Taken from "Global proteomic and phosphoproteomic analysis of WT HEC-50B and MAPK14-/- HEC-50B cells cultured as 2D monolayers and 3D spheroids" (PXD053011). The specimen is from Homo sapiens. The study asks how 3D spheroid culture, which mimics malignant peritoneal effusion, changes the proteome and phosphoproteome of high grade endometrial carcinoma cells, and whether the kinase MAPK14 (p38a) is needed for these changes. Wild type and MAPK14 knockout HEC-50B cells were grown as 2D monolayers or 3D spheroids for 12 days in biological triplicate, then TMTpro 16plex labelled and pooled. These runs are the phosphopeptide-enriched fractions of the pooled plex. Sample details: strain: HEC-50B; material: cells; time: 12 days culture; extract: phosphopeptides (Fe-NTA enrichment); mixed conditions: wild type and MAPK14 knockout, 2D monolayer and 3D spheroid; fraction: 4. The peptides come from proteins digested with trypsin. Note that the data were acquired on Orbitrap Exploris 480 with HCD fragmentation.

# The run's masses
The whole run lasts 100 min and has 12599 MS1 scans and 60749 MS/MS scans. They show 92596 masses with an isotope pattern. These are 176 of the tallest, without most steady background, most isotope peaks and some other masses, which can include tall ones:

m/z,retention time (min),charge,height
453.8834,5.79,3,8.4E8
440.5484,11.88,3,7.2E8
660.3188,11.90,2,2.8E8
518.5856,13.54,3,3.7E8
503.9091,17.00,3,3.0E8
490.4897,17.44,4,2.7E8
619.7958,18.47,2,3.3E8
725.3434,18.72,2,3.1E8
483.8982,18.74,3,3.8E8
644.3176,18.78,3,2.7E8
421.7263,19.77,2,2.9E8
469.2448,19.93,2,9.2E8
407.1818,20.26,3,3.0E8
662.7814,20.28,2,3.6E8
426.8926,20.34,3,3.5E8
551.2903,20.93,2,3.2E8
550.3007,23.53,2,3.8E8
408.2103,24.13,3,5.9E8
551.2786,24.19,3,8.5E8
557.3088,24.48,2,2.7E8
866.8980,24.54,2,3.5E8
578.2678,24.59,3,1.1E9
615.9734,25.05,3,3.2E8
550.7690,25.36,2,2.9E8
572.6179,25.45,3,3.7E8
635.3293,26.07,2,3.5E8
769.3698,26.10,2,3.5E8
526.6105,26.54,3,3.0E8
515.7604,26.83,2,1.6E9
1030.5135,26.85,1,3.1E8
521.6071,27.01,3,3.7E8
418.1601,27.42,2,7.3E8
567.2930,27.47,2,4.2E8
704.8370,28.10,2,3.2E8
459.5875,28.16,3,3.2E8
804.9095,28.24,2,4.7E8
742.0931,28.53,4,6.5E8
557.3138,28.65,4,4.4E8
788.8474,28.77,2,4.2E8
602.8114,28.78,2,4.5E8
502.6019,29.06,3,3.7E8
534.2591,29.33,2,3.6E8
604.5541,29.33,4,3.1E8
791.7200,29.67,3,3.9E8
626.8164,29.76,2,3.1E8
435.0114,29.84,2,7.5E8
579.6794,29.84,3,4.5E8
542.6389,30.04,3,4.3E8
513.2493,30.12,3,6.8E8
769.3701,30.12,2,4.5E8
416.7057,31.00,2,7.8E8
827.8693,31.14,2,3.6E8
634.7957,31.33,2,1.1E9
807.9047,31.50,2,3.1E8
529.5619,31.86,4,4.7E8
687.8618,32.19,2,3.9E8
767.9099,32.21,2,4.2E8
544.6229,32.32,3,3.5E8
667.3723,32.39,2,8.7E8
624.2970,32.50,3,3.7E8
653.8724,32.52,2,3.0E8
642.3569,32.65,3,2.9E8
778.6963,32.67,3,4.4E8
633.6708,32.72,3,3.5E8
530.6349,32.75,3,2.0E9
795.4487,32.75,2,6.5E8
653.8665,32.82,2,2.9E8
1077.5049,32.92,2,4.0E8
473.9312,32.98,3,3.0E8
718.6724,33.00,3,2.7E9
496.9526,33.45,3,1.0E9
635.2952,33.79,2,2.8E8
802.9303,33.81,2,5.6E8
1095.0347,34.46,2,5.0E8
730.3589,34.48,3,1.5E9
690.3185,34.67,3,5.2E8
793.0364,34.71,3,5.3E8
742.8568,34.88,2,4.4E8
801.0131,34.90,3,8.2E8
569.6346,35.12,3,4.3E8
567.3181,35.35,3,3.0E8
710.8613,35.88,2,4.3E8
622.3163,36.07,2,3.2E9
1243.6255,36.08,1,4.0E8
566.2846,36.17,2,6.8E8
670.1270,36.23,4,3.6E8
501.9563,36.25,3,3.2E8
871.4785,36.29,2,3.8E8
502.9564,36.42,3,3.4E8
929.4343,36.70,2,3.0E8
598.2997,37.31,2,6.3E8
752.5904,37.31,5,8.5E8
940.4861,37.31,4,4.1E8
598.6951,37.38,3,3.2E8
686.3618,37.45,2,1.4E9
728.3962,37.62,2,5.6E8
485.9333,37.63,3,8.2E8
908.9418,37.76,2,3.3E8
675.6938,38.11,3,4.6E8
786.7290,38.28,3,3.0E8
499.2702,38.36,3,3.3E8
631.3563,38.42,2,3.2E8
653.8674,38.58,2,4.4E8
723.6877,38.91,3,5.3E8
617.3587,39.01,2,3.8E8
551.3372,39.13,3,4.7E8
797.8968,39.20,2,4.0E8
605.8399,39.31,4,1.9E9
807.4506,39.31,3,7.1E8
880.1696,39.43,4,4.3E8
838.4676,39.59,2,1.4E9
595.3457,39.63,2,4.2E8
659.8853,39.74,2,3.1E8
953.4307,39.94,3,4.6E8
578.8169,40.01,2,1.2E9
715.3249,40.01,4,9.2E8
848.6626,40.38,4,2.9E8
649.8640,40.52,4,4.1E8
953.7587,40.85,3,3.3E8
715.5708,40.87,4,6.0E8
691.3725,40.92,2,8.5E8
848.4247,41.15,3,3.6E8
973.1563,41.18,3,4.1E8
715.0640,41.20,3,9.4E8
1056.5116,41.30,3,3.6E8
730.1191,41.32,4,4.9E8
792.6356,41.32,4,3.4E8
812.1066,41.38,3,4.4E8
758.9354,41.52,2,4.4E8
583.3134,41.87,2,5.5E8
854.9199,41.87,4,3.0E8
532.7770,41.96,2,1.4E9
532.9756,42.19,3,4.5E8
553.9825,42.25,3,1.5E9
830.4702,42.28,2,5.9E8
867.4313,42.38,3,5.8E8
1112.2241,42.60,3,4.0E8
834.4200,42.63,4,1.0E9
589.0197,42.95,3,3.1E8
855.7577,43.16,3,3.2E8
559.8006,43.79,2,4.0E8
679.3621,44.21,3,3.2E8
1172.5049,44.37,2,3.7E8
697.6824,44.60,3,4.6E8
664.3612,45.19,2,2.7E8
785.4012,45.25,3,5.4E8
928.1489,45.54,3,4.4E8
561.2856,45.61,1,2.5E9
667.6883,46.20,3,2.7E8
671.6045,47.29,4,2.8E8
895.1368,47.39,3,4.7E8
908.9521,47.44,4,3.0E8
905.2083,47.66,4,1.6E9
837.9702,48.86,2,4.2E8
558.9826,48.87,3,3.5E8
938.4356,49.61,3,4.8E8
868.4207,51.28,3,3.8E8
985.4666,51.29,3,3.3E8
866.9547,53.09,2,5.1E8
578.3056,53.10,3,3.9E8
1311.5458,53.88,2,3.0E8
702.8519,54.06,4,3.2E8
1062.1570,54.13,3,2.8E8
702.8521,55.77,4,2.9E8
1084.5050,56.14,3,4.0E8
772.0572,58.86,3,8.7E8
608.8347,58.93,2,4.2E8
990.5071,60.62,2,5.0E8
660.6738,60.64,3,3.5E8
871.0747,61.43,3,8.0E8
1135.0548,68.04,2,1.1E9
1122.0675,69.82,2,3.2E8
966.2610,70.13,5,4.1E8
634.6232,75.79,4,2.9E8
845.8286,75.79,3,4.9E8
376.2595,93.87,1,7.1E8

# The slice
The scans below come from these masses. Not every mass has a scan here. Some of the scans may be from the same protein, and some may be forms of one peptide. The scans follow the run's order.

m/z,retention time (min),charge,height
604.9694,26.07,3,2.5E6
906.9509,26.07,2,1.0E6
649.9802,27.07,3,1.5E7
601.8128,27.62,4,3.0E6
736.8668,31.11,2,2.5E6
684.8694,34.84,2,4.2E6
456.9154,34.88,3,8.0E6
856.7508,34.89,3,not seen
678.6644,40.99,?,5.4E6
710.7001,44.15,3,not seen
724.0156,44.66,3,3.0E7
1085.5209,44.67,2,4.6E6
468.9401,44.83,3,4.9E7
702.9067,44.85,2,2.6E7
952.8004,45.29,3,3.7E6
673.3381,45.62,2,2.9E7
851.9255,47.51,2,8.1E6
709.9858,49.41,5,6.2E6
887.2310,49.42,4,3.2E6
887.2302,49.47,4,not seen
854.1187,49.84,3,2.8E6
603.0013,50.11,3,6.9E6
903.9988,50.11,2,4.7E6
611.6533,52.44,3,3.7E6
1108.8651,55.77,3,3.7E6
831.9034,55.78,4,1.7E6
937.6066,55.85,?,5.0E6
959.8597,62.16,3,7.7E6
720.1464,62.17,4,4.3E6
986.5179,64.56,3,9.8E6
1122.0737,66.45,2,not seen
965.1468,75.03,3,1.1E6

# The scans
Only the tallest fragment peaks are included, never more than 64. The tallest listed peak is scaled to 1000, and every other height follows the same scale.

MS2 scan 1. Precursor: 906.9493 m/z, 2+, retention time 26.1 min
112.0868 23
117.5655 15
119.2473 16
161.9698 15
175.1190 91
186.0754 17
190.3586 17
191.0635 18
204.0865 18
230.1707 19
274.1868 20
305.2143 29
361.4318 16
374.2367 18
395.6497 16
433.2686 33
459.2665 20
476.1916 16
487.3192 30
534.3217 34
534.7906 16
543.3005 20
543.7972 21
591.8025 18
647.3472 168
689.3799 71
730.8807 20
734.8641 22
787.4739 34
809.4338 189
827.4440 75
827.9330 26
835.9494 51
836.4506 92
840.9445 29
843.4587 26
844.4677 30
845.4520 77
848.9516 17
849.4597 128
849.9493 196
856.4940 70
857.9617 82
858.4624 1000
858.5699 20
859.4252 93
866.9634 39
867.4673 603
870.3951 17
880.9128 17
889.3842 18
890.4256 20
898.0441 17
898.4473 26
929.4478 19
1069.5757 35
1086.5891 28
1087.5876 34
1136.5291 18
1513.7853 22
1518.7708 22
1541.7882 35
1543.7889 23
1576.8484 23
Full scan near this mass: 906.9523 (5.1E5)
ID: (tmtpro)-QTPRS(ph)PDSTANVR (confidence 99%)
Interpreted peaks:
175.1190 y1
274.1868 y2
459.2665 y4
647.3472 y6
859.4252 y8
433.2686 b1
534.3217 b2
787.4739 b4
856.4940 b5-H3PO4
534.7906 b7-H3PO4++
857.9617 precursor-H3PO4++
112.0868 immonium R-NH3
305.2143 whole tag

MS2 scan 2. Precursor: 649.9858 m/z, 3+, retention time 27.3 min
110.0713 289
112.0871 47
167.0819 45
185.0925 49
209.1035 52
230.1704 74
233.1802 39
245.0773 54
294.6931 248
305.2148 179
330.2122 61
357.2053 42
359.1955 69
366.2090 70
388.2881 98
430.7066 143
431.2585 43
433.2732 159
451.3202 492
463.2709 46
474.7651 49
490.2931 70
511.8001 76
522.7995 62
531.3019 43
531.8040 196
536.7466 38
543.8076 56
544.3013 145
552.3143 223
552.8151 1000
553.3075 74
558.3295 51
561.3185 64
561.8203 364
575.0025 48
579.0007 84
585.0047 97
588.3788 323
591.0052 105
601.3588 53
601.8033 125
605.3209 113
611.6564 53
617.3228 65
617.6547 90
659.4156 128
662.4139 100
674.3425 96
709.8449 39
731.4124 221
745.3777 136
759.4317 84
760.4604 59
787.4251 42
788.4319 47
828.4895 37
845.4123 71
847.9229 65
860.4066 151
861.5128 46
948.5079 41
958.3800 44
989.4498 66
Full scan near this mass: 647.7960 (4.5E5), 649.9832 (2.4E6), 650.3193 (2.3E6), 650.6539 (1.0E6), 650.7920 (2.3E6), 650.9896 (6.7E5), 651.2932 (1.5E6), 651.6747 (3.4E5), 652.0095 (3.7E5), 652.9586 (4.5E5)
ID: (tmtpro)-QGDS(ph)ADETTAHK(tmtpro) (confidence 90%)
Interpreted peaks:
451.3202 y1
588.3788 y2
294.6931 y2++
659.4156 y3
330.2122 y3++
760.4604 y4
861.5128 y5
431.2585 y5++
433.2732 b1
490.2931 b2
605.3209 b3
958.3800 b6
674.3425 b4-H3PO4
745.3777 b5-H3PO4
860.4066 b6-H3PO4
989.4498 b7-H3PO4
617.3228 precursor-H3PO4+++
110.0713 immonium H
305.2148 whole tag
617.6547 precursor-H3PO4+++ M+1

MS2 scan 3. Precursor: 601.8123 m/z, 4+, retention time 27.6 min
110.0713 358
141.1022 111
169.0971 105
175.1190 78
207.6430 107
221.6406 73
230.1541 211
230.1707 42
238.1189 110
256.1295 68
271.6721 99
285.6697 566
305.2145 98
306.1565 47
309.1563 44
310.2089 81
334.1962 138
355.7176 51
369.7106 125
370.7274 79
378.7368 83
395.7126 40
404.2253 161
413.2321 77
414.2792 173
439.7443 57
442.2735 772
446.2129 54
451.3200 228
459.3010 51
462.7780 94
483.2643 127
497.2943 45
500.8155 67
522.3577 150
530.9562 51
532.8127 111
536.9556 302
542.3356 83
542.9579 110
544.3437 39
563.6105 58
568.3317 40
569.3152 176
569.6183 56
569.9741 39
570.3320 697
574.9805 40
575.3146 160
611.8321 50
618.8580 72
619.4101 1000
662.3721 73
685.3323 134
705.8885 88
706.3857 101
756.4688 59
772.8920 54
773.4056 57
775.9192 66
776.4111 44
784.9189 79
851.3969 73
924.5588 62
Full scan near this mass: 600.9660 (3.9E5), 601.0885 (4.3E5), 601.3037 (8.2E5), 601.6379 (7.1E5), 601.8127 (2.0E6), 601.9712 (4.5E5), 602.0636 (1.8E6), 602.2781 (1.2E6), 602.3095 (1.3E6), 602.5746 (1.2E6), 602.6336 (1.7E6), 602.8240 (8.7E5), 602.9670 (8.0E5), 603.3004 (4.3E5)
ID: (tmtpro)-HQPASASSTAAS(ph)PAHPAK(tmtpro) (confidence 95%)
Interpreted peaks:
451.3200 y1
522.3577 y2
619.4101 y3
310.2089 y3++
756.4688 y4
378.7368 y4++
924.5588 y6
462.7780 y6++
442.2735 b1
221.6406 b1++
570.3320 b2
285.6697 b2++
334.1962 b3++
369.7106 b4++
413.2321 b5++
497.2943 y7-H3PO4++
532.8127 y8-H3PO4++
568.3317 y9-H3PO4++
618.8580 y10-H3PO4++
662.3721 y11-H3PO4++
705.8885 y12-H3PO4++
784.9189 y14-H3PO4++
404.2253 b5-H2O++
439.7443 b6-H2O++
483.2643 b7-H2O++
414.2792 a1
542.3356 a2
141.1022 internal-PA-CO
169.0971 internal-PA
238.1189 internal-PAS-H2O
256.1295 internal-PAS
306.1565 internal-PAH
110.0713 immonium H
305.2145 whole tag
706.3857 y12-H3PO4++ M+1

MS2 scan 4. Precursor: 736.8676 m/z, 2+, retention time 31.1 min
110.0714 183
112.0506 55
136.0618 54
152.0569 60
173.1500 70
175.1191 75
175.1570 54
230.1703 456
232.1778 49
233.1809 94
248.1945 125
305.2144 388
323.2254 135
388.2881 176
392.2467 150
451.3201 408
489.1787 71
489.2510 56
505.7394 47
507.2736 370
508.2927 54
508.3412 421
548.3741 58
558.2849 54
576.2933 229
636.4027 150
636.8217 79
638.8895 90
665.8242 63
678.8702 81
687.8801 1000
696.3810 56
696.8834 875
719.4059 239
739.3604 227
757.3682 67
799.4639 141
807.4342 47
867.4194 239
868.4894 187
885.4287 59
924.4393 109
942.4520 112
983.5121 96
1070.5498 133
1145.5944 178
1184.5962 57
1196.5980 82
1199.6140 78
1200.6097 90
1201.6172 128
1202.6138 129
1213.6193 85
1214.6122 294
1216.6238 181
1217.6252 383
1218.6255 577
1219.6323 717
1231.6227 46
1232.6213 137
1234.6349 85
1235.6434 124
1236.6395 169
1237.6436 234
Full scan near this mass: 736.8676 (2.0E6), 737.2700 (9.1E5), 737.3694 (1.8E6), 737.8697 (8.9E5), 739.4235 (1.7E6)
ID: (tmtpro)-SDS(ph)YQGK(tmtpro) (confidence 99%)
Interpreted peaks:
451.3201 y1
508.3412 y2
636.4027 y3
799.4639 y4
392.2467 b1
507.2736 b2
868.4894 y5-H3PO4
983.5121 y6-H3PO4
576.2933 b3-H3PO4
739.3604 b4-H3PO4
867.4194 b5-H3PO4
924.4393 b6-H3PO4
687.8801 precursor-H3PO4++
305.2144 whole tag

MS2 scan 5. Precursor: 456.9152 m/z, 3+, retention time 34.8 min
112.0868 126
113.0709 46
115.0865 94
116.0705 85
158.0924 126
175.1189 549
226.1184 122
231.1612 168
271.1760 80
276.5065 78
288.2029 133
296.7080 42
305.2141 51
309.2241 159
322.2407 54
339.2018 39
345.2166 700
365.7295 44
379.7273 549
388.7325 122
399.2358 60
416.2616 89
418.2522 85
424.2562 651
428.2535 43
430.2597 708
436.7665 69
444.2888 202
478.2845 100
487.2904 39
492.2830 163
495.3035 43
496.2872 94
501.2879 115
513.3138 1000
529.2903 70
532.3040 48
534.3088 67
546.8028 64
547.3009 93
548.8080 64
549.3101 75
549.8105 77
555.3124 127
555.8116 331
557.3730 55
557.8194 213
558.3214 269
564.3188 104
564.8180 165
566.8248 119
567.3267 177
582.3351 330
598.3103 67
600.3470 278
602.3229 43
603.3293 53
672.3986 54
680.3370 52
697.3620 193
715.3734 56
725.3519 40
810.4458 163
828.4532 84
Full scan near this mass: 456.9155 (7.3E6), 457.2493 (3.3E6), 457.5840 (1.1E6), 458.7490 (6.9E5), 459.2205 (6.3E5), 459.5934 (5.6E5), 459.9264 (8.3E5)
ID: (tmtpro)-RLDS(ph)PQIR (confidence 99%)
Interpreted peaks:
175.1189 y1
288.2029 y2
416.2616 y3
513.3138 y4
231.1612 b1++
345.2166 b3++
158.0924 y1-NH3
271.1760 y2-NH3
399.2358 y3-NH3
495.3035 y4-H2O
496.2872 y4-NH3
582.3351 y5-H3PO4
697.3620 y6-H3PO4
810.4458 y7-H3PO4
557.3730 b2-NH3
672.3986 b3-NH3
379.7273 b4-H3PO4++
428.2535 b5-H3PO4++
492.2830 b6-H3PO4++
424.2562 precursor-H3PO4+++
226.1184 internal-PQ
339.2018 internal-PQI
112.0868 immonium R-NH3
305.2141 whole tag

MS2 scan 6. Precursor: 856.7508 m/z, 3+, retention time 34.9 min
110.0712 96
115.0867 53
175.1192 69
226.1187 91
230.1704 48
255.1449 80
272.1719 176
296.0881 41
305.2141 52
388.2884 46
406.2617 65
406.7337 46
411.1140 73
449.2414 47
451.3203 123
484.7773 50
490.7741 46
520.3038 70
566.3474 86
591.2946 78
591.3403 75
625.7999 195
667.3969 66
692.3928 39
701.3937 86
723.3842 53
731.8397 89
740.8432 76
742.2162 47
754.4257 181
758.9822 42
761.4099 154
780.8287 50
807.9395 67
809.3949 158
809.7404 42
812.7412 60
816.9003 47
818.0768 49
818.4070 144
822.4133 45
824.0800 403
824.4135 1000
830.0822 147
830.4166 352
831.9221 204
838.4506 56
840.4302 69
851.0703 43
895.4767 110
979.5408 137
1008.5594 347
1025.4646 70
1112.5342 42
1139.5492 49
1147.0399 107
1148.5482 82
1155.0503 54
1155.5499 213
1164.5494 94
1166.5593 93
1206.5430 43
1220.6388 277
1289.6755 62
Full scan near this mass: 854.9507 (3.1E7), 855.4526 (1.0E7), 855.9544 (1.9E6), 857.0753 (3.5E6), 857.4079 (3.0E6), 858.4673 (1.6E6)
ID: (tmtpro)-TNATS(ph)PGVN(deam)SSTSPQSTDK(tmtpro) (confidence 70%); (tmtpro)-TNATS(ph)PGVNSSTSPQSTDK(tmtpro) as its M+1 isotope (confidence 20%)
The 1 Da shift has two readings: isotope or deamidation.
Interpreted peaks under the best match:
451.3203 y1
566.3474 y2
667.3969 y3
754.4257 y4
979.5408 y6
406.2617 b1
520.3038 b2
591.3403 b3
692.3928 b4
1112.5342 b8
761.4099 b5-H3PO4
824.0800 precursor-H3PO4+++
851.0703 precursor-NH3+++
305.2141 whole tag
824.4135 precursor-H3PO4+++ M+1

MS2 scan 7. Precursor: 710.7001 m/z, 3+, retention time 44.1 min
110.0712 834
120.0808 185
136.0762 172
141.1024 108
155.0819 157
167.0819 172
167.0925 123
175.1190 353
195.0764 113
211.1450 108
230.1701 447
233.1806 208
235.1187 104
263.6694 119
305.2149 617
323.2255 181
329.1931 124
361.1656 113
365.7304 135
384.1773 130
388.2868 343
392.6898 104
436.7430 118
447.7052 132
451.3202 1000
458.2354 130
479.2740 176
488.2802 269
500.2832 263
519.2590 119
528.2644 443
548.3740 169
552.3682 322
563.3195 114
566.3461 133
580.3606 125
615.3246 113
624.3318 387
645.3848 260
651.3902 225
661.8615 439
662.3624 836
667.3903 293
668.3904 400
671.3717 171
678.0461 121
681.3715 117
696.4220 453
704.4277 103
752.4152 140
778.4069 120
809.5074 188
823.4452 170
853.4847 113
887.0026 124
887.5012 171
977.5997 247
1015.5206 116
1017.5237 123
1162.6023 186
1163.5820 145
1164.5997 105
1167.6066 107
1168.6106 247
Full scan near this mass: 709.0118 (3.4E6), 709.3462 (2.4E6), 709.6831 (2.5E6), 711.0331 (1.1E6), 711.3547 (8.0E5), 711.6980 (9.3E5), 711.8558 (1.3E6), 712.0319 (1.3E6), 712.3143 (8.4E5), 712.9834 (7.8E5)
ID: (tmtpro)-SRS(ph)LSAS(ph)PALGSTK(tmtpro) (confidence 45%); (tmtpro)-S(ph)RSLSAS(ph)PALGSTK(tmtpro) (confidence 40%); (tmtpro)-SRSLS(ph)AS(ph)PALGSTK(tmtpro) (confidence 10%)
The peaks do not settle the modification site.
Interpreted peaks under the best match:
451.3202 y1
552.3682 y2
696.4220 y4
809.5074 y5
977.5997 y7
458.2354 b5++
365.7304 b4-H3PO4++
528.2644 b7-H3PO4++
678.0461 precursor-H3PO4+++
305.2149 whole tag

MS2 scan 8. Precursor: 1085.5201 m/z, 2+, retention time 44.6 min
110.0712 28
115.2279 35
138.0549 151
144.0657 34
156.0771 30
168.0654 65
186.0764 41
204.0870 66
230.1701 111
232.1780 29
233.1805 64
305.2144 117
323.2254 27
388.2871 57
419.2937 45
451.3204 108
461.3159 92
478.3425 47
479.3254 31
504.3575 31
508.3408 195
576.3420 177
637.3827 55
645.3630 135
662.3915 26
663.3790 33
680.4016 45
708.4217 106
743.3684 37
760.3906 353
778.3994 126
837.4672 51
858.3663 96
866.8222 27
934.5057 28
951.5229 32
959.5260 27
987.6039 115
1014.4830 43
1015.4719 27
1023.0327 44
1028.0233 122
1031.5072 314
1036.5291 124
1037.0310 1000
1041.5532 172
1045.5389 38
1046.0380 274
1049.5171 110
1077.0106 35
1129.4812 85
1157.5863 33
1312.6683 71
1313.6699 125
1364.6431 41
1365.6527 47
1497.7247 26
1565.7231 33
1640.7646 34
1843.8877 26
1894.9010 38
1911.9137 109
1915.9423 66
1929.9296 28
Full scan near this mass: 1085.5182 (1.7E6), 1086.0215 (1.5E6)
ID: (tmtpro)-RDS(ph)DGVDGFEAEGK(tmtpro) (confidence 99%)
Interpreted peaks:
451.3204 y1
508.3408 y2
637.3827 y3
708.4217 y4
837.4672 y5
1041.5532 y7
1312.6683 y10
461.3159 b1
576.3420 b2
858.3663 b4
1129.4812 b7
645.3630 b3-H3PO4
760.3906 b4-H3PO4
1031.5072 b7-H3PO4
1364.6431 b10-H3PO4
1036.5291 precursor-H3PO4++
1077.0106 precursor-NH3++
305.2144 whole tag
1365.6527 b10-H3PO4 M+1

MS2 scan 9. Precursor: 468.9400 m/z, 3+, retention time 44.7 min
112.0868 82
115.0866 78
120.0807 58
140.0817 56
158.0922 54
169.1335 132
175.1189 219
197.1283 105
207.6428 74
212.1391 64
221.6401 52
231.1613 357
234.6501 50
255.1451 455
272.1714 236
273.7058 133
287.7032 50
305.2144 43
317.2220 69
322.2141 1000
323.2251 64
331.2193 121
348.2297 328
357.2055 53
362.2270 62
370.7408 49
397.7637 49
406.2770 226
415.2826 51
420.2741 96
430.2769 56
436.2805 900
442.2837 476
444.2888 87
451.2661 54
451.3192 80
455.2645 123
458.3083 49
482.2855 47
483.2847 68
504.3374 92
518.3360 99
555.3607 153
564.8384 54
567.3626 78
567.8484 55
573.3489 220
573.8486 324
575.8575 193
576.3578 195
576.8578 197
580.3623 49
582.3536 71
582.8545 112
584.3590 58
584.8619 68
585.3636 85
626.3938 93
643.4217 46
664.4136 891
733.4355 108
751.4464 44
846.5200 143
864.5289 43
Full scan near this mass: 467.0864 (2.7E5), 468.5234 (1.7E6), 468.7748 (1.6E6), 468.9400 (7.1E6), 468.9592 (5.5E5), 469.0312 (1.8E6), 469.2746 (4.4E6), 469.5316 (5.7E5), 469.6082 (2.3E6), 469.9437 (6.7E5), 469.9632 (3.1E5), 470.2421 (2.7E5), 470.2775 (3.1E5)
ID: (tmtpro)-RLS(ph)PVPVPR (confidence 99%)
Interpreted peaks:
175.1189 y1
272.1714 y2
234.6501 y4++
567.3626 y5
664.4136 y6
231.1613 b1++
287.7032 b2++
158.0922 y1-NH3
255.1451 y2-NH3
451.2661 y4-NH3
733.4355 y7-H3PO4
846.5200 y8-H3PO4
643.4217 b3-H3PO4
322.2141 b3-H3PO4++
370.7408 b4-H3PO4++
420.2741 b5-H3PO4++
518.3360 b7-H3PO4++
436.2805 precursor-H3PO4+++
169.1335 internal-PV-CO
197.1283 internal-PV
112.0868 immonium R-NH3
305.2144 whole tag

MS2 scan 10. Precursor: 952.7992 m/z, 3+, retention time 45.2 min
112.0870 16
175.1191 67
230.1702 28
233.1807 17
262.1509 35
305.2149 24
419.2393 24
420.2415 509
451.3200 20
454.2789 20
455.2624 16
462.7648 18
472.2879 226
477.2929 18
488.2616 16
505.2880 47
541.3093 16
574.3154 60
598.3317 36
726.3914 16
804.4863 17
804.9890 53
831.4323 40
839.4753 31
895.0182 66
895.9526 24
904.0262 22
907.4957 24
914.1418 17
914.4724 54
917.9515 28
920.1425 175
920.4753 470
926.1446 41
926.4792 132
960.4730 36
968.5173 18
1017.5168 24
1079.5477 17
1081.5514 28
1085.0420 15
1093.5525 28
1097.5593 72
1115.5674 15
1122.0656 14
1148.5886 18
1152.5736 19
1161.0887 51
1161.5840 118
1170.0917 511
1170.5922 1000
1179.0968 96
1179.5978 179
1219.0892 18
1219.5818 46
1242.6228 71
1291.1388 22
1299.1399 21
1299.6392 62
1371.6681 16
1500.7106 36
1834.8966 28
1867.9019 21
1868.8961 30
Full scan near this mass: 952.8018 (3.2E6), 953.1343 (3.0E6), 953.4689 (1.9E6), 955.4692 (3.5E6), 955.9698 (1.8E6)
ID: (tmtpro)-DPGPPRPPAGATQDEELQGS(ph)PLSR (confidence 99%)
Interpreted peaks:
175.1191 y1
262.1509 y2
472.2879 y4
1219.0892 y23++
420.2415 b1
574.3154 b3
462.7648 b6++
831.4323 b14++
895.9526 b15++
960.4730 b16++
454.2789 y4-H2O
455.2624 y4-NH3
541.3093 y5-H3PO4
598.3317 y6-H3PO4
726.3914 y7-H3PO4
839.4753 y8-H3PO4
968.5173 y9-H3PO4
1097.5593 y10-H3PO4
1834.8966 y18-H3PO4
917.9515 y18-H3PO4++
1170.0917 y23-H3PO4++
907.4957 b6-NH3
920.1425 precursor-H3PO4+++
505.2880 internal-PGPPR
112.0870 immonium R-NH3
305.2149 whole tag
920.4753 precursor-H3PO4+++ M+1
1170.5922 y23-H3PO4++ M+1
1219.5818 y23++ M+1

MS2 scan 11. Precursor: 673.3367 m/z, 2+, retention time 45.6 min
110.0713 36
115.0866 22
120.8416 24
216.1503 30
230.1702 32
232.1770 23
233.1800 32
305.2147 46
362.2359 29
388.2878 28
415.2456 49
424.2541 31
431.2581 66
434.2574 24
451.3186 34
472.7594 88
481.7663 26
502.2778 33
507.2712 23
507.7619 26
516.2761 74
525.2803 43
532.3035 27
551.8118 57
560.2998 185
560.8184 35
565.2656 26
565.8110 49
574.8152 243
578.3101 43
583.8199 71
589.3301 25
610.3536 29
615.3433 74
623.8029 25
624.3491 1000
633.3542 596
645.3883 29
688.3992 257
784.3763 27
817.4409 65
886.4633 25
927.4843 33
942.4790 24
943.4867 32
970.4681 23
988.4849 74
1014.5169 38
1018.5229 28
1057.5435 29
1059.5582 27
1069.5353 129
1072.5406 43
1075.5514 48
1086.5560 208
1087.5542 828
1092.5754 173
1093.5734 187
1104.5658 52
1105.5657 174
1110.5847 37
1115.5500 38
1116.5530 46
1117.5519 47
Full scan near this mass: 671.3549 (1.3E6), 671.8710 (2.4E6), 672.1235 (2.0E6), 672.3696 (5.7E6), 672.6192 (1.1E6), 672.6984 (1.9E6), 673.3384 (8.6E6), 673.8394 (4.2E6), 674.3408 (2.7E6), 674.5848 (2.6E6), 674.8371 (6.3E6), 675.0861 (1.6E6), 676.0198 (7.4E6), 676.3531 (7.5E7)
ID: (tmtpro)-ESGRGS(ph)RGR (confidence 25%); (tmtpro)-ES(ph)GRGSRGR (confidence 10%)
The peaks do not settle the modification site.
Interpreted peaks under the best match:
434.2574 b1
578.3101 b3
560.2998 b3-H2O
624.3491 precursor-H3PO4++
305.2147 whole tag

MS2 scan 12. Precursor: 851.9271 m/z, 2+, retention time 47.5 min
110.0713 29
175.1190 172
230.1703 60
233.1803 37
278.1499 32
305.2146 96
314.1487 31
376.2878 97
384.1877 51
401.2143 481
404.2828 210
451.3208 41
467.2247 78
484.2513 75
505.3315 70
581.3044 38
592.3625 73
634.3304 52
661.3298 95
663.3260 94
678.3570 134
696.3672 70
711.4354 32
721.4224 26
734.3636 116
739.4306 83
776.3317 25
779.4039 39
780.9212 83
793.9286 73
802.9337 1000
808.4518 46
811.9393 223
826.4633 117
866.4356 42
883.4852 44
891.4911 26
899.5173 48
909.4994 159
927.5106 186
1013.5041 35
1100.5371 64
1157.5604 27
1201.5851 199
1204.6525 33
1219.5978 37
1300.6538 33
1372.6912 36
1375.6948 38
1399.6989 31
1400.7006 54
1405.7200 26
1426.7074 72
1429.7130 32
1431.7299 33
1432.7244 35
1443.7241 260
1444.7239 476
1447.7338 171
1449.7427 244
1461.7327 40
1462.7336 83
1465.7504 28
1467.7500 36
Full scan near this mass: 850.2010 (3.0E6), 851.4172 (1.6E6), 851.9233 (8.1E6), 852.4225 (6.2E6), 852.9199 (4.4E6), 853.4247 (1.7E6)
ID: (tmtpro)-VTSFSTPPT(ph)PER (confidence 90%)
Interpreted peaks:
175.1190 y1
401.2143 y3
776.3317 y6
404.2828 b1
505.3315 b2
592.3625 b3
739.4306 b4
826.4633 b5
927.5106 b6
384.1877 y3-NH3
484.2513 y4-H3PO4
581.3044 y5-H3PO4
678.3570 y6-H3PO4
779.4039 y7-H3PO4
866.4356 y8-H3PO4
1013.5041 y9-H3PO4
1100.5371 y10-H3PO4
1201.5851 y11-H3PO4
721.4224 b4-H2O
808.4518 b5-H2O
909.4994 b6-H2O
1204.6525 b9-H3PO4
376.2878 a1
711.4354 a4
899.5173 a6
802.9337 precursor-H3PO4++
305.2146 whole tag

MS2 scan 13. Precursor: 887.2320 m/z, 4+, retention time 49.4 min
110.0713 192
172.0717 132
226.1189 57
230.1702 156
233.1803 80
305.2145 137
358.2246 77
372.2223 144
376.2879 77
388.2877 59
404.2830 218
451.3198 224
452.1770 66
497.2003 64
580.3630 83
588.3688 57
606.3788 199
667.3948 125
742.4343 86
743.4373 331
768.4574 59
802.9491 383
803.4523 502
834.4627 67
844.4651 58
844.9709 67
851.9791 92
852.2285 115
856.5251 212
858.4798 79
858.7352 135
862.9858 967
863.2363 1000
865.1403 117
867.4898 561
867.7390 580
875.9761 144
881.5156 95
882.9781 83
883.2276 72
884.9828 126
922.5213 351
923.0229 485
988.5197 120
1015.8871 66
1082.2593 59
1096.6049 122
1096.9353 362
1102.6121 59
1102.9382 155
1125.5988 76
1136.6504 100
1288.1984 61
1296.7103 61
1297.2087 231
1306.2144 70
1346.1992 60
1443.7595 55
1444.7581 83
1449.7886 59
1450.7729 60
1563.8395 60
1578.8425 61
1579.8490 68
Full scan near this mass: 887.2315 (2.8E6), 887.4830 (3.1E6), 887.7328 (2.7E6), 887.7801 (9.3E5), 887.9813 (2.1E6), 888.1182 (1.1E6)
ID: (tmtpro)-VTTHIPQTPVRPET(ph)PNRTPSATLSEK(tmtpro) (confidence 85%)
Interpreted peaks:
451.3198 y1
580.3630 y2
667.3948 y3
1136.6504 y8
802.9491 y12++
404.2830 b1
606.3788 b3
743.4373 b4
372.2223 b4++
856.5251 b5
844.4651 y13-H3PO4++
1296.7103 y21-H3PO4++
588.3688 b3-H2O
922.5213 b14-H3PO4++
376.2879 a1
882.9781 precursor-NH3++++
110.0713 immonium H
305.2145 whole tag
803.4523 y12++ M+1
844.9709 y13-H3PO4++ M+1
883.2276 precursor-NH3++++ M+1
923.0229 b14-H3PO4++ M+1

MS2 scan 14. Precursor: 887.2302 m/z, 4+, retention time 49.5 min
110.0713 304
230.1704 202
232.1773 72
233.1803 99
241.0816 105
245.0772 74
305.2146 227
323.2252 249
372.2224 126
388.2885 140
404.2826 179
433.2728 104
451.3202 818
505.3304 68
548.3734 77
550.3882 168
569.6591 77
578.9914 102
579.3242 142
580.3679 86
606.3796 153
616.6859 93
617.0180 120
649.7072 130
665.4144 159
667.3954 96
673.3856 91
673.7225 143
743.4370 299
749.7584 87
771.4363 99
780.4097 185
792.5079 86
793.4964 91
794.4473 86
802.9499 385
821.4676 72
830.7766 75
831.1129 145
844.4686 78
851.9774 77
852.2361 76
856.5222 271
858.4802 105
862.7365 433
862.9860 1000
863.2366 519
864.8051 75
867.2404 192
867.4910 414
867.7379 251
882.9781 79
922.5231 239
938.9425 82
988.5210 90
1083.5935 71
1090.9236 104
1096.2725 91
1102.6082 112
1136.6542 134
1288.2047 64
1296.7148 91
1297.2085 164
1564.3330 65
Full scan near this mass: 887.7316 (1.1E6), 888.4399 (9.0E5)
Same precursor as scan 13 and at about the same time. Recurring here: that scan's b4, b4++, b5, y1, y2, y3, y8 and y12++.
ID: (tmtpro)-VTTHIPQTPVRPET(ph)PNRTPSATLSEK(tmtpro) (confidence 85%); (tmtpro)-VTTHIPQT(ph)PVRPETPNRTPSATLSEK(tmtpro) (confidence 5%)
The peaks do not settle the modification site.
Interpreted peaks under the best match:
451.3202 y1
580.3679 y2
667.3954 y3
1136.6542 y8
802.9499 y12++
404.2826 b1
505.3304 b2
606.3796 b3
743.4370 b4
372.2224 b4++
856.5222 b5
844.4686 y13-H3PO4++
1296.7148 y21-H3PO4++
922.5231 b14-H3PO4++
862.7365 precursor-H3PO4++++
882.9781 precursor-NH3++++
579.3242 internal-PVRPE
110.0713 immonium H
305.2146 whole tag
862.9860 precursor-H3PO4++++ M+1
863.2366 precursor-H3PO4++++ M+2
1297.2085 y21-H3PO4++ M+1

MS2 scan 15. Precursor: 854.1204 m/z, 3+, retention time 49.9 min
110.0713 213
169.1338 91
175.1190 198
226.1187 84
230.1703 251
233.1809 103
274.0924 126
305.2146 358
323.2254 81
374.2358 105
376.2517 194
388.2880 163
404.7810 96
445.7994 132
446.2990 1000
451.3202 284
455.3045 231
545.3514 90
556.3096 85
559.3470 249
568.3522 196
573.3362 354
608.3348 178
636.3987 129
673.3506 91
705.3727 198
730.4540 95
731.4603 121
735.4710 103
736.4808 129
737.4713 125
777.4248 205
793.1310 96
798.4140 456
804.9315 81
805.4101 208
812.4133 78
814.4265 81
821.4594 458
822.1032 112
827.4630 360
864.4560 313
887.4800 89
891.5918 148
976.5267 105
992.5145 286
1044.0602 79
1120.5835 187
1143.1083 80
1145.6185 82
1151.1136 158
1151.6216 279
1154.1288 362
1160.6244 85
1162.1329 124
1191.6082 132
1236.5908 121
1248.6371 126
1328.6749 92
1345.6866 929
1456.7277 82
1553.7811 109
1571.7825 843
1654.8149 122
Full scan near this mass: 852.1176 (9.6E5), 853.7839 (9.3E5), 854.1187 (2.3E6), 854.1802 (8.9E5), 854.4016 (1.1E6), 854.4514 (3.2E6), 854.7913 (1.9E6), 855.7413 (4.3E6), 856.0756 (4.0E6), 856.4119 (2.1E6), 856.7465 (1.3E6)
ID: (tmtpro)-AK(tmtpro)T(ph)PEPGAQQSGFPTLSR (confidence 99%)
Interpreted peaks:
175.1190 y1
573.3362 y5
777.4248 y7
864.4560 y8
992.5145 y9
1120.5835 y10
1191.6082 y11
1248.6371 y12
1345.6866 y13
673.3506 y13++
1571.7825 y15
376.2517 b1
404.7810 b2++
608.3348 b5++
556.3096 y5-NH3
1456.7277 y14-H2O
1553.7811 y15-H2O
1654.8149 y16-H3PO4
1044.0602 y17-H3PO4++
891.5918 b3-H3PO4
446.2990 b3-H3PO4++
559.3470 b5-H3PO4++
821.4594 precursor-H3PO4+++
226.1187 internal-PGA
305.2146 whole tag

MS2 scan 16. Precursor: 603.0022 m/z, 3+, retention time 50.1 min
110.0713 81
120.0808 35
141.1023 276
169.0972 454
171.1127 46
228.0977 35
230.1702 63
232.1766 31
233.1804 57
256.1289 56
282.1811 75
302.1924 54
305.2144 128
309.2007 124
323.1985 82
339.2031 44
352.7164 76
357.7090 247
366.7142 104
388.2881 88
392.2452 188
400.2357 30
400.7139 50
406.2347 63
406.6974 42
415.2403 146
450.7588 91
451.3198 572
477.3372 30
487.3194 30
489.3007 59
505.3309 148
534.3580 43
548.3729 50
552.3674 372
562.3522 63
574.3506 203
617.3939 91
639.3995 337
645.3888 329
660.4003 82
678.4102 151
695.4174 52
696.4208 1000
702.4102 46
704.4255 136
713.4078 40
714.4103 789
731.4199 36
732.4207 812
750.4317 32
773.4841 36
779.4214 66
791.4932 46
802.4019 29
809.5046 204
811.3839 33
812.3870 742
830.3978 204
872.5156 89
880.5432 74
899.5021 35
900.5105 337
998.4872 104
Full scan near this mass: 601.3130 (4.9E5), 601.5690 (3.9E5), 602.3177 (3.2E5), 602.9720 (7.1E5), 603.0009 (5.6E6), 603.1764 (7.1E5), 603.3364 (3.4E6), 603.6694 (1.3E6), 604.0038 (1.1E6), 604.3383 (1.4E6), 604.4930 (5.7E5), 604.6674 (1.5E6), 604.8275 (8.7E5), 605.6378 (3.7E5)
ID: (tmtpro)-SLS(ph)ASPALGSTK(tmtpro) (confidence 99%)
Interpreted peaks:
451.3198 y1
552.3674 y2
639.3995 y3
696.4208 y4
809.5046 y5
880.5432 y6
489.3007 y7++
392.2452 b1
505.3309 b2
830.3978 b5
998.4872 b7
534.3580 y2-H2O
678.4102 y4-H2O
791.4932 y5-H2O
487.3194 b2-H2O
574.3506 b3-H3PO4
645.3888 b4-H3PO4
732.4207 b5-H3PO4
812.3870 b5-H2O
900.5105 b7-H3PO4
477.3372 a2
802.4019 a5
141.1023 internal-PA-CO
169.0972 internal-PA
171.1127 internal-LG
256.1289 internal-ASP
282.1811 internal-PAL
339.2031 internal-PALG
305.2144 whole tag

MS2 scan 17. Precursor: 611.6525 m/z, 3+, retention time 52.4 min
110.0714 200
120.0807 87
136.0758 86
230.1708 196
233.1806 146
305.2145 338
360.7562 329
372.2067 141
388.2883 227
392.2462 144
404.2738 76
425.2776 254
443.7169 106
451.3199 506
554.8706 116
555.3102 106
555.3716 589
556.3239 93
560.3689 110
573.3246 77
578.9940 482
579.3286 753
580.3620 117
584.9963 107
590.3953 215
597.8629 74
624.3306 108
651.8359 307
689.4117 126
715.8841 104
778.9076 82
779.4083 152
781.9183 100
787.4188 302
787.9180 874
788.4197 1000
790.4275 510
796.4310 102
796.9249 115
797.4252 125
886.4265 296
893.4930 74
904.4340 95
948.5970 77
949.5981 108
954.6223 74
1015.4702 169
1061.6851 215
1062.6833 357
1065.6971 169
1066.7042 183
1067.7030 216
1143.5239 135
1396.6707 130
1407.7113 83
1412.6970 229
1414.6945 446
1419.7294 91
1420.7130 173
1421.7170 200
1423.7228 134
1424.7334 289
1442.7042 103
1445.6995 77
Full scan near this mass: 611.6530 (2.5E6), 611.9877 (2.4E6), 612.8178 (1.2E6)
ID: (tmtpro)-SYS(ph)FDEIRK(tmtpro) (confidence 99%)
Interpreted peaks:
451.3199 y1
360.7562 y3++
425.2776 y4++
556.3239 y6++
392.2462 b1
555.3102 b2
590.3953 y2-NH3
624.3306 b3-H3PO4
886.4265 b5-H3PO4
1015.4702 b6-H3PO4
578.9940 precursor-H3PO4+++
120.0807 immonium F
136.0758 immonium Y
305.2145 whole tag
579.3286 precursor-H3PO4+++ M+1

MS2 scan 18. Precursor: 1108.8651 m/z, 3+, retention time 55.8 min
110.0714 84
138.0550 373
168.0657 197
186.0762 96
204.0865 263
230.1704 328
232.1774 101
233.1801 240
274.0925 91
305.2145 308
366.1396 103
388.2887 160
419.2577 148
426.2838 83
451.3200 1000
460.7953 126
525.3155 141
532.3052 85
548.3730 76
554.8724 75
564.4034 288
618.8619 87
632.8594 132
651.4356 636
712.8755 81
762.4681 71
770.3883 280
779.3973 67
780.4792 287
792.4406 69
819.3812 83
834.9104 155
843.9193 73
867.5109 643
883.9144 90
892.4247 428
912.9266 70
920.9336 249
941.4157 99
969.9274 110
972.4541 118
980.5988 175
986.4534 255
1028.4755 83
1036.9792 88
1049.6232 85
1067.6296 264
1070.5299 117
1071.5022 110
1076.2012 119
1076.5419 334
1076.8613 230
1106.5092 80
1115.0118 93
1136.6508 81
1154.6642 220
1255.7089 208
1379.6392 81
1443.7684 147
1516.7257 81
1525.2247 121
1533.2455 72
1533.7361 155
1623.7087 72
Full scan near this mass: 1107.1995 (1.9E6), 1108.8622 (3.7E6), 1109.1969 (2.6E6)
ID: (tmtpro)-NK(tmtpro)S(ph)ESQC(cam)DEDGMTSSLSESLK(tmtpro) (confidence 99%)
Interpreted peaks:
451.3200 y1
564.4034 y2
651.4356 y3
780.4792 y4
867.5109 y5
980.5988 y6
1067.6296 y7
1154.6642 y8
1255.7089 y9
1443.7684 y11
419.2577 b1
426.2838 b2++
819.3812 b8++
941.4157 b10++
969.9274 b11++
762.4681 y4-H2O
460.7953 b3-H3PO4++
1049.6232 b4-H3PO4
525.3155 b4-H3PO4++
1136.6508 b5-H3PO4
632.8594 b6-H3PO4++
712.8755 b7-H3PO4++
770.3883 b8-H3PO4++
834.9104 b9-H3PO4++
892.4247 b10-H3PO4++
920.9336 b11-H3PO4++
986.4534 b12-H3PO4++
1036.9792 b13-H3PO4++
1076.2012 precursor-H3PO4+++
305.2145 whole tag
1076.5419 precursor-H3PO4+++ M+1

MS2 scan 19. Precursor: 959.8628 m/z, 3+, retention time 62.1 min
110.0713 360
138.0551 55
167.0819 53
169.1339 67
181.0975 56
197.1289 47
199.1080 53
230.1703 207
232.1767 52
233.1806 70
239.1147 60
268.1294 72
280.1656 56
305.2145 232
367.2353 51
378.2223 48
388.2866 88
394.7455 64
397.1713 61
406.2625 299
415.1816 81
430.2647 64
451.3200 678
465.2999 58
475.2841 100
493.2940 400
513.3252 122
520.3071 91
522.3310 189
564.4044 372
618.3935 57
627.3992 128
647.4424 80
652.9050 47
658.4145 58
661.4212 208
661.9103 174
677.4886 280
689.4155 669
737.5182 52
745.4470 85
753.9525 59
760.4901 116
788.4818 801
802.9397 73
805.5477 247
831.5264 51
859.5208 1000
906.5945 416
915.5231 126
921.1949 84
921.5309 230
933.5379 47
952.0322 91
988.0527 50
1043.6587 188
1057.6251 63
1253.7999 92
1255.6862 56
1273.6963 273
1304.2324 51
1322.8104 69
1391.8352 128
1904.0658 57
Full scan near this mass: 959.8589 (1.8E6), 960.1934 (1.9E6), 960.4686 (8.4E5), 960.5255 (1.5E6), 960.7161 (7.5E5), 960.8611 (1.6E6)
ID: (tmtpro)-TSPVVAPTSEPSS(ph)PLHTQLLK(tmtpro) (confidence 98%)
Interpreted peaks:
451.3200 y1
564.4044 y2
677.4886 y3
805.5477 y4
906.5945 y5
1043.6587 y6
522.3310 y6++
1253.7999 y8
627.3992 y8++
802.9397 y11++
406.2625 b1
493.2940 b2
689.4155 b4
788.4818 b5
859.5208 b6
1057.6251 b8
1273.6963 b10
513.3252 y6-H2O++
618.3935 y8-H2O++
1322.8104 y9-H3PO4
661.9103 y9-H3PO4++
753.9525 y11-H3PO4++
475.2841 b2-H2O
1255.6862 b10-H2O
465.2999 a2
661.4212 a4
760.4901 a5
831.5264 a6
169.1339 internal-PV-CO
181.0975 internal-PT-H2O
197.1289 internal-PV
199.1080 internal-PT
239.1147 internal-HT
367.2353 internal-PVVA
415.1816 internal-PTSE
110.0713 immonium H
305.2145 whole tag

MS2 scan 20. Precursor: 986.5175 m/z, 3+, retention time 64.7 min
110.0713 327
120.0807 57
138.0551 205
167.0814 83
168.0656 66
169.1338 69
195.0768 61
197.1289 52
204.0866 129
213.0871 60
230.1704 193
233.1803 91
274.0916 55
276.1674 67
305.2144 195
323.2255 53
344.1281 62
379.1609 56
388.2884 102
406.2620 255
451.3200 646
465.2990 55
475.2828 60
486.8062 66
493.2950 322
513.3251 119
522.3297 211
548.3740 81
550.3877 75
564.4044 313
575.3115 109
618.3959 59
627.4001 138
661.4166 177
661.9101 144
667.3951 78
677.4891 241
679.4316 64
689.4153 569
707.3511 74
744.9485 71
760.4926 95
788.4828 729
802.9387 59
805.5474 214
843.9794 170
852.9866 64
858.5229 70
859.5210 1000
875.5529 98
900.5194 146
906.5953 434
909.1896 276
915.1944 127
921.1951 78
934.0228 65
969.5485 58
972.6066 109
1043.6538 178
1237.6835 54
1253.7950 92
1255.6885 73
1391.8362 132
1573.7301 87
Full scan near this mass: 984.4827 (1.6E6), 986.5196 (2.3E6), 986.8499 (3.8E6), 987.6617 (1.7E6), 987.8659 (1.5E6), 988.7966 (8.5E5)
Against scan 19, the neutral mass is about 79.96 Da heavier. Recurring here: scan 19's y3, y4, y5, y6, y6++, y8, y8++ and y11++.
ID: (tmtpro)-TSPVVAPTS(ph)EPSS(ph)PLHTQLLK(tmtpro) (confidence 60%); (tmtpro)-TSPVVAPT(ph)SEPSS(ph)PLHTQLLK(tmtpro) (confidence 30%); (tmtpro)-TSPVVAPTSEPS(ph)S(ph)PLHTQLLK(tmtpro) (confidence 5%)
The peaks do not settle the modification site.
Interpreted peaks under the best match:
451.3200 y1
564.4044 y2
677.4891 y3
805.5474 y4
906.5953 y5
1043.6538 y6
522.3297 y6++
1253.7950 y8
627.4001 y8++
802.9387 y11++
406.2620 b1
493.2950 b2
689.4153 b4
788.4828 b5
859.5210 b6
513.3251 y6-H2O++
618.3959 y8-H2O++
661.9101 y9-H3PO4++
475.2828 b2-H2O
1255.6885 b10-H3PO4
465.2990 a2
661.4166 a4
760.4926 a5
169.1338 internal-PV-CO
197.1289 internal-PV
110.0713 immonium H
305.2144 whole tag

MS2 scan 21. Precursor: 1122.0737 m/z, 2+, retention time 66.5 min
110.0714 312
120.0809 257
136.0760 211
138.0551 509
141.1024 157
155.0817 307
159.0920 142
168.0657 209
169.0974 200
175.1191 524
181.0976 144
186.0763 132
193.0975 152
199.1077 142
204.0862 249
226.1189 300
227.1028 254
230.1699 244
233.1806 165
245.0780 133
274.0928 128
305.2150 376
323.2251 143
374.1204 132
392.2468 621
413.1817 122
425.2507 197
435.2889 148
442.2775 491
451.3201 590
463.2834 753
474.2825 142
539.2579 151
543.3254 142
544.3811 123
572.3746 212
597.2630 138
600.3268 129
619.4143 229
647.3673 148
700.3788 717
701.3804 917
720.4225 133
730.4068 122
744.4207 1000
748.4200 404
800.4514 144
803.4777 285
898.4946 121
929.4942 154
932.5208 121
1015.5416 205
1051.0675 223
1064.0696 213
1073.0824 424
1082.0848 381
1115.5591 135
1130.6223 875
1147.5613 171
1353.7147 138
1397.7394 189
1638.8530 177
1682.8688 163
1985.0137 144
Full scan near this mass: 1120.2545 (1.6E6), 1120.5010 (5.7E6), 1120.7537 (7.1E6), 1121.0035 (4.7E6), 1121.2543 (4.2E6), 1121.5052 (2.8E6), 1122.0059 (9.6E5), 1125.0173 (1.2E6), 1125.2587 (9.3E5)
ID: (tmtpro)-SAPSTPTS(ph)PTEFLTPGLR (confidence 90%); (tmtpro)-SAPSTPT(ph)SPTEFLTPGLR (confidence 5%)
The peaks do not settle the modification site.
Interpreted peaks under the best match:
175.1191 y1
442.2775 y4
543.3254 y5
803.4777 y7
932.5208 y8
1130.6223 y10
392.2468 b1
463.2834 b2
647.3673 b4
748.4200 b5
425.2507 y4-NH3
600.3268 y11-H3PO4++
1397.7394 y13-H3PO4
1682.8688 y16-H3PO4
730.4068 b5-H2O
1015.5416 b8-H3PO4
435.2889 a2
720.4225 a5
1073.0824 precursor-H3PO4++
120.0809 immonium F
305.2150 whole tag

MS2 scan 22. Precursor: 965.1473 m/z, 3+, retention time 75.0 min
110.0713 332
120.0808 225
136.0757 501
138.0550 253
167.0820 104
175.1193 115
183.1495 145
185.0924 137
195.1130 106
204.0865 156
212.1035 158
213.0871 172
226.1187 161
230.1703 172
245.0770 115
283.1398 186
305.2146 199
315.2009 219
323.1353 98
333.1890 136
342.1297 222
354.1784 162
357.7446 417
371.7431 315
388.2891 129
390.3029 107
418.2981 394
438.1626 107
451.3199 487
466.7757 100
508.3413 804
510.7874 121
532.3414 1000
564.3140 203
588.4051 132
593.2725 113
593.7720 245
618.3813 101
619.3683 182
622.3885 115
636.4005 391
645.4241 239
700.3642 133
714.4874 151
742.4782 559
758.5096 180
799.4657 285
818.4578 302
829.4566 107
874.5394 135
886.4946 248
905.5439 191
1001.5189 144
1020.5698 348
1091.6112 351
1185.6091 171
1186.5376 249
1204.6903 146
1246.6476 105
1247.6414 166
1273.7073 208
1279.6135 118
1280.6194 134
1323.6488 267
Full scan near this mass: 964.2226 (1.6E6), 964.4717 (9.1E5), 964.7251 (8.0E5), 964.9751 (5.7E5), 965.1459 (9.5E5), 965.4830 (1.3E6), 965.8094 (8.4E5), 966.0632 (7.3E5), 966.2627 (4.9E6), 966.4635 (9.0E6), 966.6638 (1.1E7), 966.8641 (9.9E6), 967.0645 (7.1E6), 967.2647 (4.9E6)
Relative to scan 4, this peptide measures about 1420.70 Da heavier. Recurring here: scan 4's y1, y2, y3 and y4.
ID: (tmtpro)-INPIYDALSYSS(ph)PSDSYQGK(tmtpro) (confidence 60%); (tmtpro)-INPIYDALS(ph)YSSPSDSYQGK(tmtpro) (confidence 20%); (tmtpro)-INPIYDALSYS(ph)SPSDSYQGK(tmtpro) (confidence 15%)
The peaks do not settle the modification site.
Interpreted peaks under the best match:
451.3199 y1
508.3413 y2
636.4005 y3
799.4657 y4
886.4946 y5
1001.5189 y6
1185.6091 y8
418.2981 b1
532.3414 b2
742.4782 b4
905.5439 b5
1020.5698 b6
1091.6112 b7
1204.6903 b8
619.3683 y3-NH3
1273.7073 b9-H2O
390.3029 a1
714.4874 a4
167.0820 internal-PS-H2O
185.0924 internal-PS
212.1035 internal-NP
136.0757 immonium Y
305.2146 whole tag

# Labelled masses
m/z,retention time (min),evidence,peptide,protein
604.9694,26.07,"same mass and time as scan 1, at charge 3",(tmtpro)-QTPRS(ph)PDSTANVR,SRGAP2 (or a close relative)
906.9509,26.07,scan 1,(tmtpro)-QTPRS(ph)PDSTANVR,SRGAP2 (or a close relative)
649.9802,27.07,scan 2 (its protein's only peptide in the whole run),(tmtpro)-QGDS(ph)ADETTAHK(tmtpro),CMTM3 (rests on one peptide)
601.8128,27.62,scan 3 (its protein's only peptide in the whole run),(tmtpro)-HQPASASSTAAS(ph)PAHPAK(tmtpro),EP400 (rests on one peptide)
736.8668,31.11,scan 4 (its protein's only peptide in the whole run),(tmtpro)-SDS(ph)YQGK(tmtpro),NECTIN2 (rests on one peptide)
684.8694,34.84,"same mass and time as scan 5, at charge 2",(tmtpro)-RLDS(ph)PQIR,SRGAP2
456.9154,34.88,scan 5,(tmtpro)-RLDS(ph)PQIR,SRGAP2
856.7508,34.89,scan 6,(tmtpro)-TNATS(ph)PGVN(deam)SSTSPQSTDK(tmtpro) (uncertain),SRGAP2
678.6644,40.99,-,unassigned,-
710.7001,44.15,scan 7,(tmtpro)-SRS(ph)LSAS(ph)PALGSTK(tmtpro) (site uncertain),NADK
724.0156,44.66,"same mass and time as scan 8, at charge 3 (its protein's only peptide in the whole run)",(tmtpro)-RDS(ph)DGVDGFEAEGK(tmtpro),ZFR (rests on one peptide)
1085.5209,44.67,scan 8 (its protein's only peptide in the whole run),(tmtpro)-RDS(ph)DGVDGFEAEGK(tmtpro),ZFR (rests on one peptide)
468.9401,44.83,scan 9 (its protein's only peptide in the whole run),(tmtpro)-RLS(ph)PVPVPR,RALY (rests on one peptide)
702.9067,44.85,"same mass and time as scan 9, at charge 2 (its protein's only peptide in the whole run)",(tmtpro)-RLS(ph)PVPVPR,RALY (rests on one peptide)
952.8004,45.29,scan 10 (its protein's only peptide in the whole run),(tmtpro)-DPGPPRPPAGATQDEELQGS(ph)PLSR,PLEKHG4 (rests on one peptide)
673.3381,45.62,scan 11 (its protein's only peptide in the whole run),(tmtpro)-ESGRGS(ph)RGR (only a guess),"CCDC61, if the peptide is right (rests on one peptide)"
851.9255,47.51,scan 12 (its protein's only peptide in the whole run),(tmtpro)-VTSFSTPPT(ph)PER,KIAA0930 (rests on one peptide)
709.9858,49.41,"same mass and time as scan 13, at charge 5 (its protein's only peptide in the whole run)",(tmtpro)-VTTHIPQTPVRPET(ph)PNRTPSATLSEK(tmtpro),TAF3 (rests on one peptide)
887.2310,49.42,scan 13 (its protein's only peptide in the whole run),(tmtpro)-VTTHIPQTPVRPET(ph)PNRTPSATLSEK(tmtpro),TAF3 (rests on one peptide)
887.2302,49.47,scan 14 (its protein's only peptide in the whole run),(tmtpro)-VTTHIPQTPVRPET(ph)PNRTPSATLSEK(tmtpro) (site uncertain),TAF3 (rests on one peptide)
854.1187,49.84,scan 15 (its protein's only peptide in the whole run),(tmtpro)-AK(tmtpro)T(ph)PEPGAQQSGFPTLSR,ZNF408 (rests on one peptide)
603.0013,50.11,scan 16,(tmtpro)-SLS(ph)ASPALGSTK(tmtpro),NADK
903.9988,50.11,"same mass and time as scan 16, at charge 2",(tmtpro)-SLS(ph)ASPALGSTK(tmtpro),NADK
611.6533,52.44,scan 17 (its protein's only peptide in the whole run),(tmtpro)-SYS(ph)FDEIRK(tmtpro),NAMPT (rests on one peptide)
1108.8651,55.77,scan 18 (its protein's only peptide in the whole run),(tmtpro)-NK(tmtpro)S(ph)ESQC(cam)DEDGMTSSLSESLK(tmtpro),TSC1 (rests on one peptide)
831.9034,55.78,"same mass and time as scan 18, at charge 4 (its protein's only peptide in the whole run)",(tmtpro)-NK(tmtpro)S(ph)ESQC(cam)DEDGMTSSLSESLK(tmtpro),TSC1 (rests on one peptide)
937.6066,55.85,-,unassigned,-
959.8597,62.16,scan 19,(tmtpro)-TSPVVAPTSEPSS(ph)PLHTQLLK(tmtpro),SRGAP2
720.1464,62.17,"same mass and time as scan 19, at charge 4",(tmtpro)-TSPVVAPTSEPSS(ph)PLHTQLLK(tmtpro),SRGAP2
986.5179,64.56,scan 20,(tmtpro)-TSPVVAPTS(ph)EPSS(ph)PLHTQLLK(tmtpro) (site uncertain),SRGAP2
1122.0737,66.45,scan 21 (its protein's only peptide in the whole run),(tmtpro)-SAPSTPTS(ph)PTEFLTPGLR (site uncertain),SACS (rests on one peptide)
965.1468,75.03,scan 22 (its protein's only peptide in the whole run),(tmtpro)-INPIYDALSYSS(ph)PSDSYQGK(tmtpro) (site uncertain),NECTIN2 (rests on one peptide)

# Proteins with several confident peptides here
- Scans 1, 5, 6, 19 and 20: 4 peptides of SLIT-ROBO Rho GTPase-activating protein 2 (SRGAP2, O75044). These scans cover residues 202-214, 913-920, 982-1002 and 1049-1067 of its 1071 residues. 1 of the peptides could also come from a close relative.
- Scans 4 and 22: 2 peptides of Nectin-2 (NECTIN2, Q92692). These scans cover residues 509-528 of its 538 residues.
- Scans 7 and 16: 2 peptides of NAD kinase (NADK, O95544). These scans cover residues 44-57 of its 446 residues.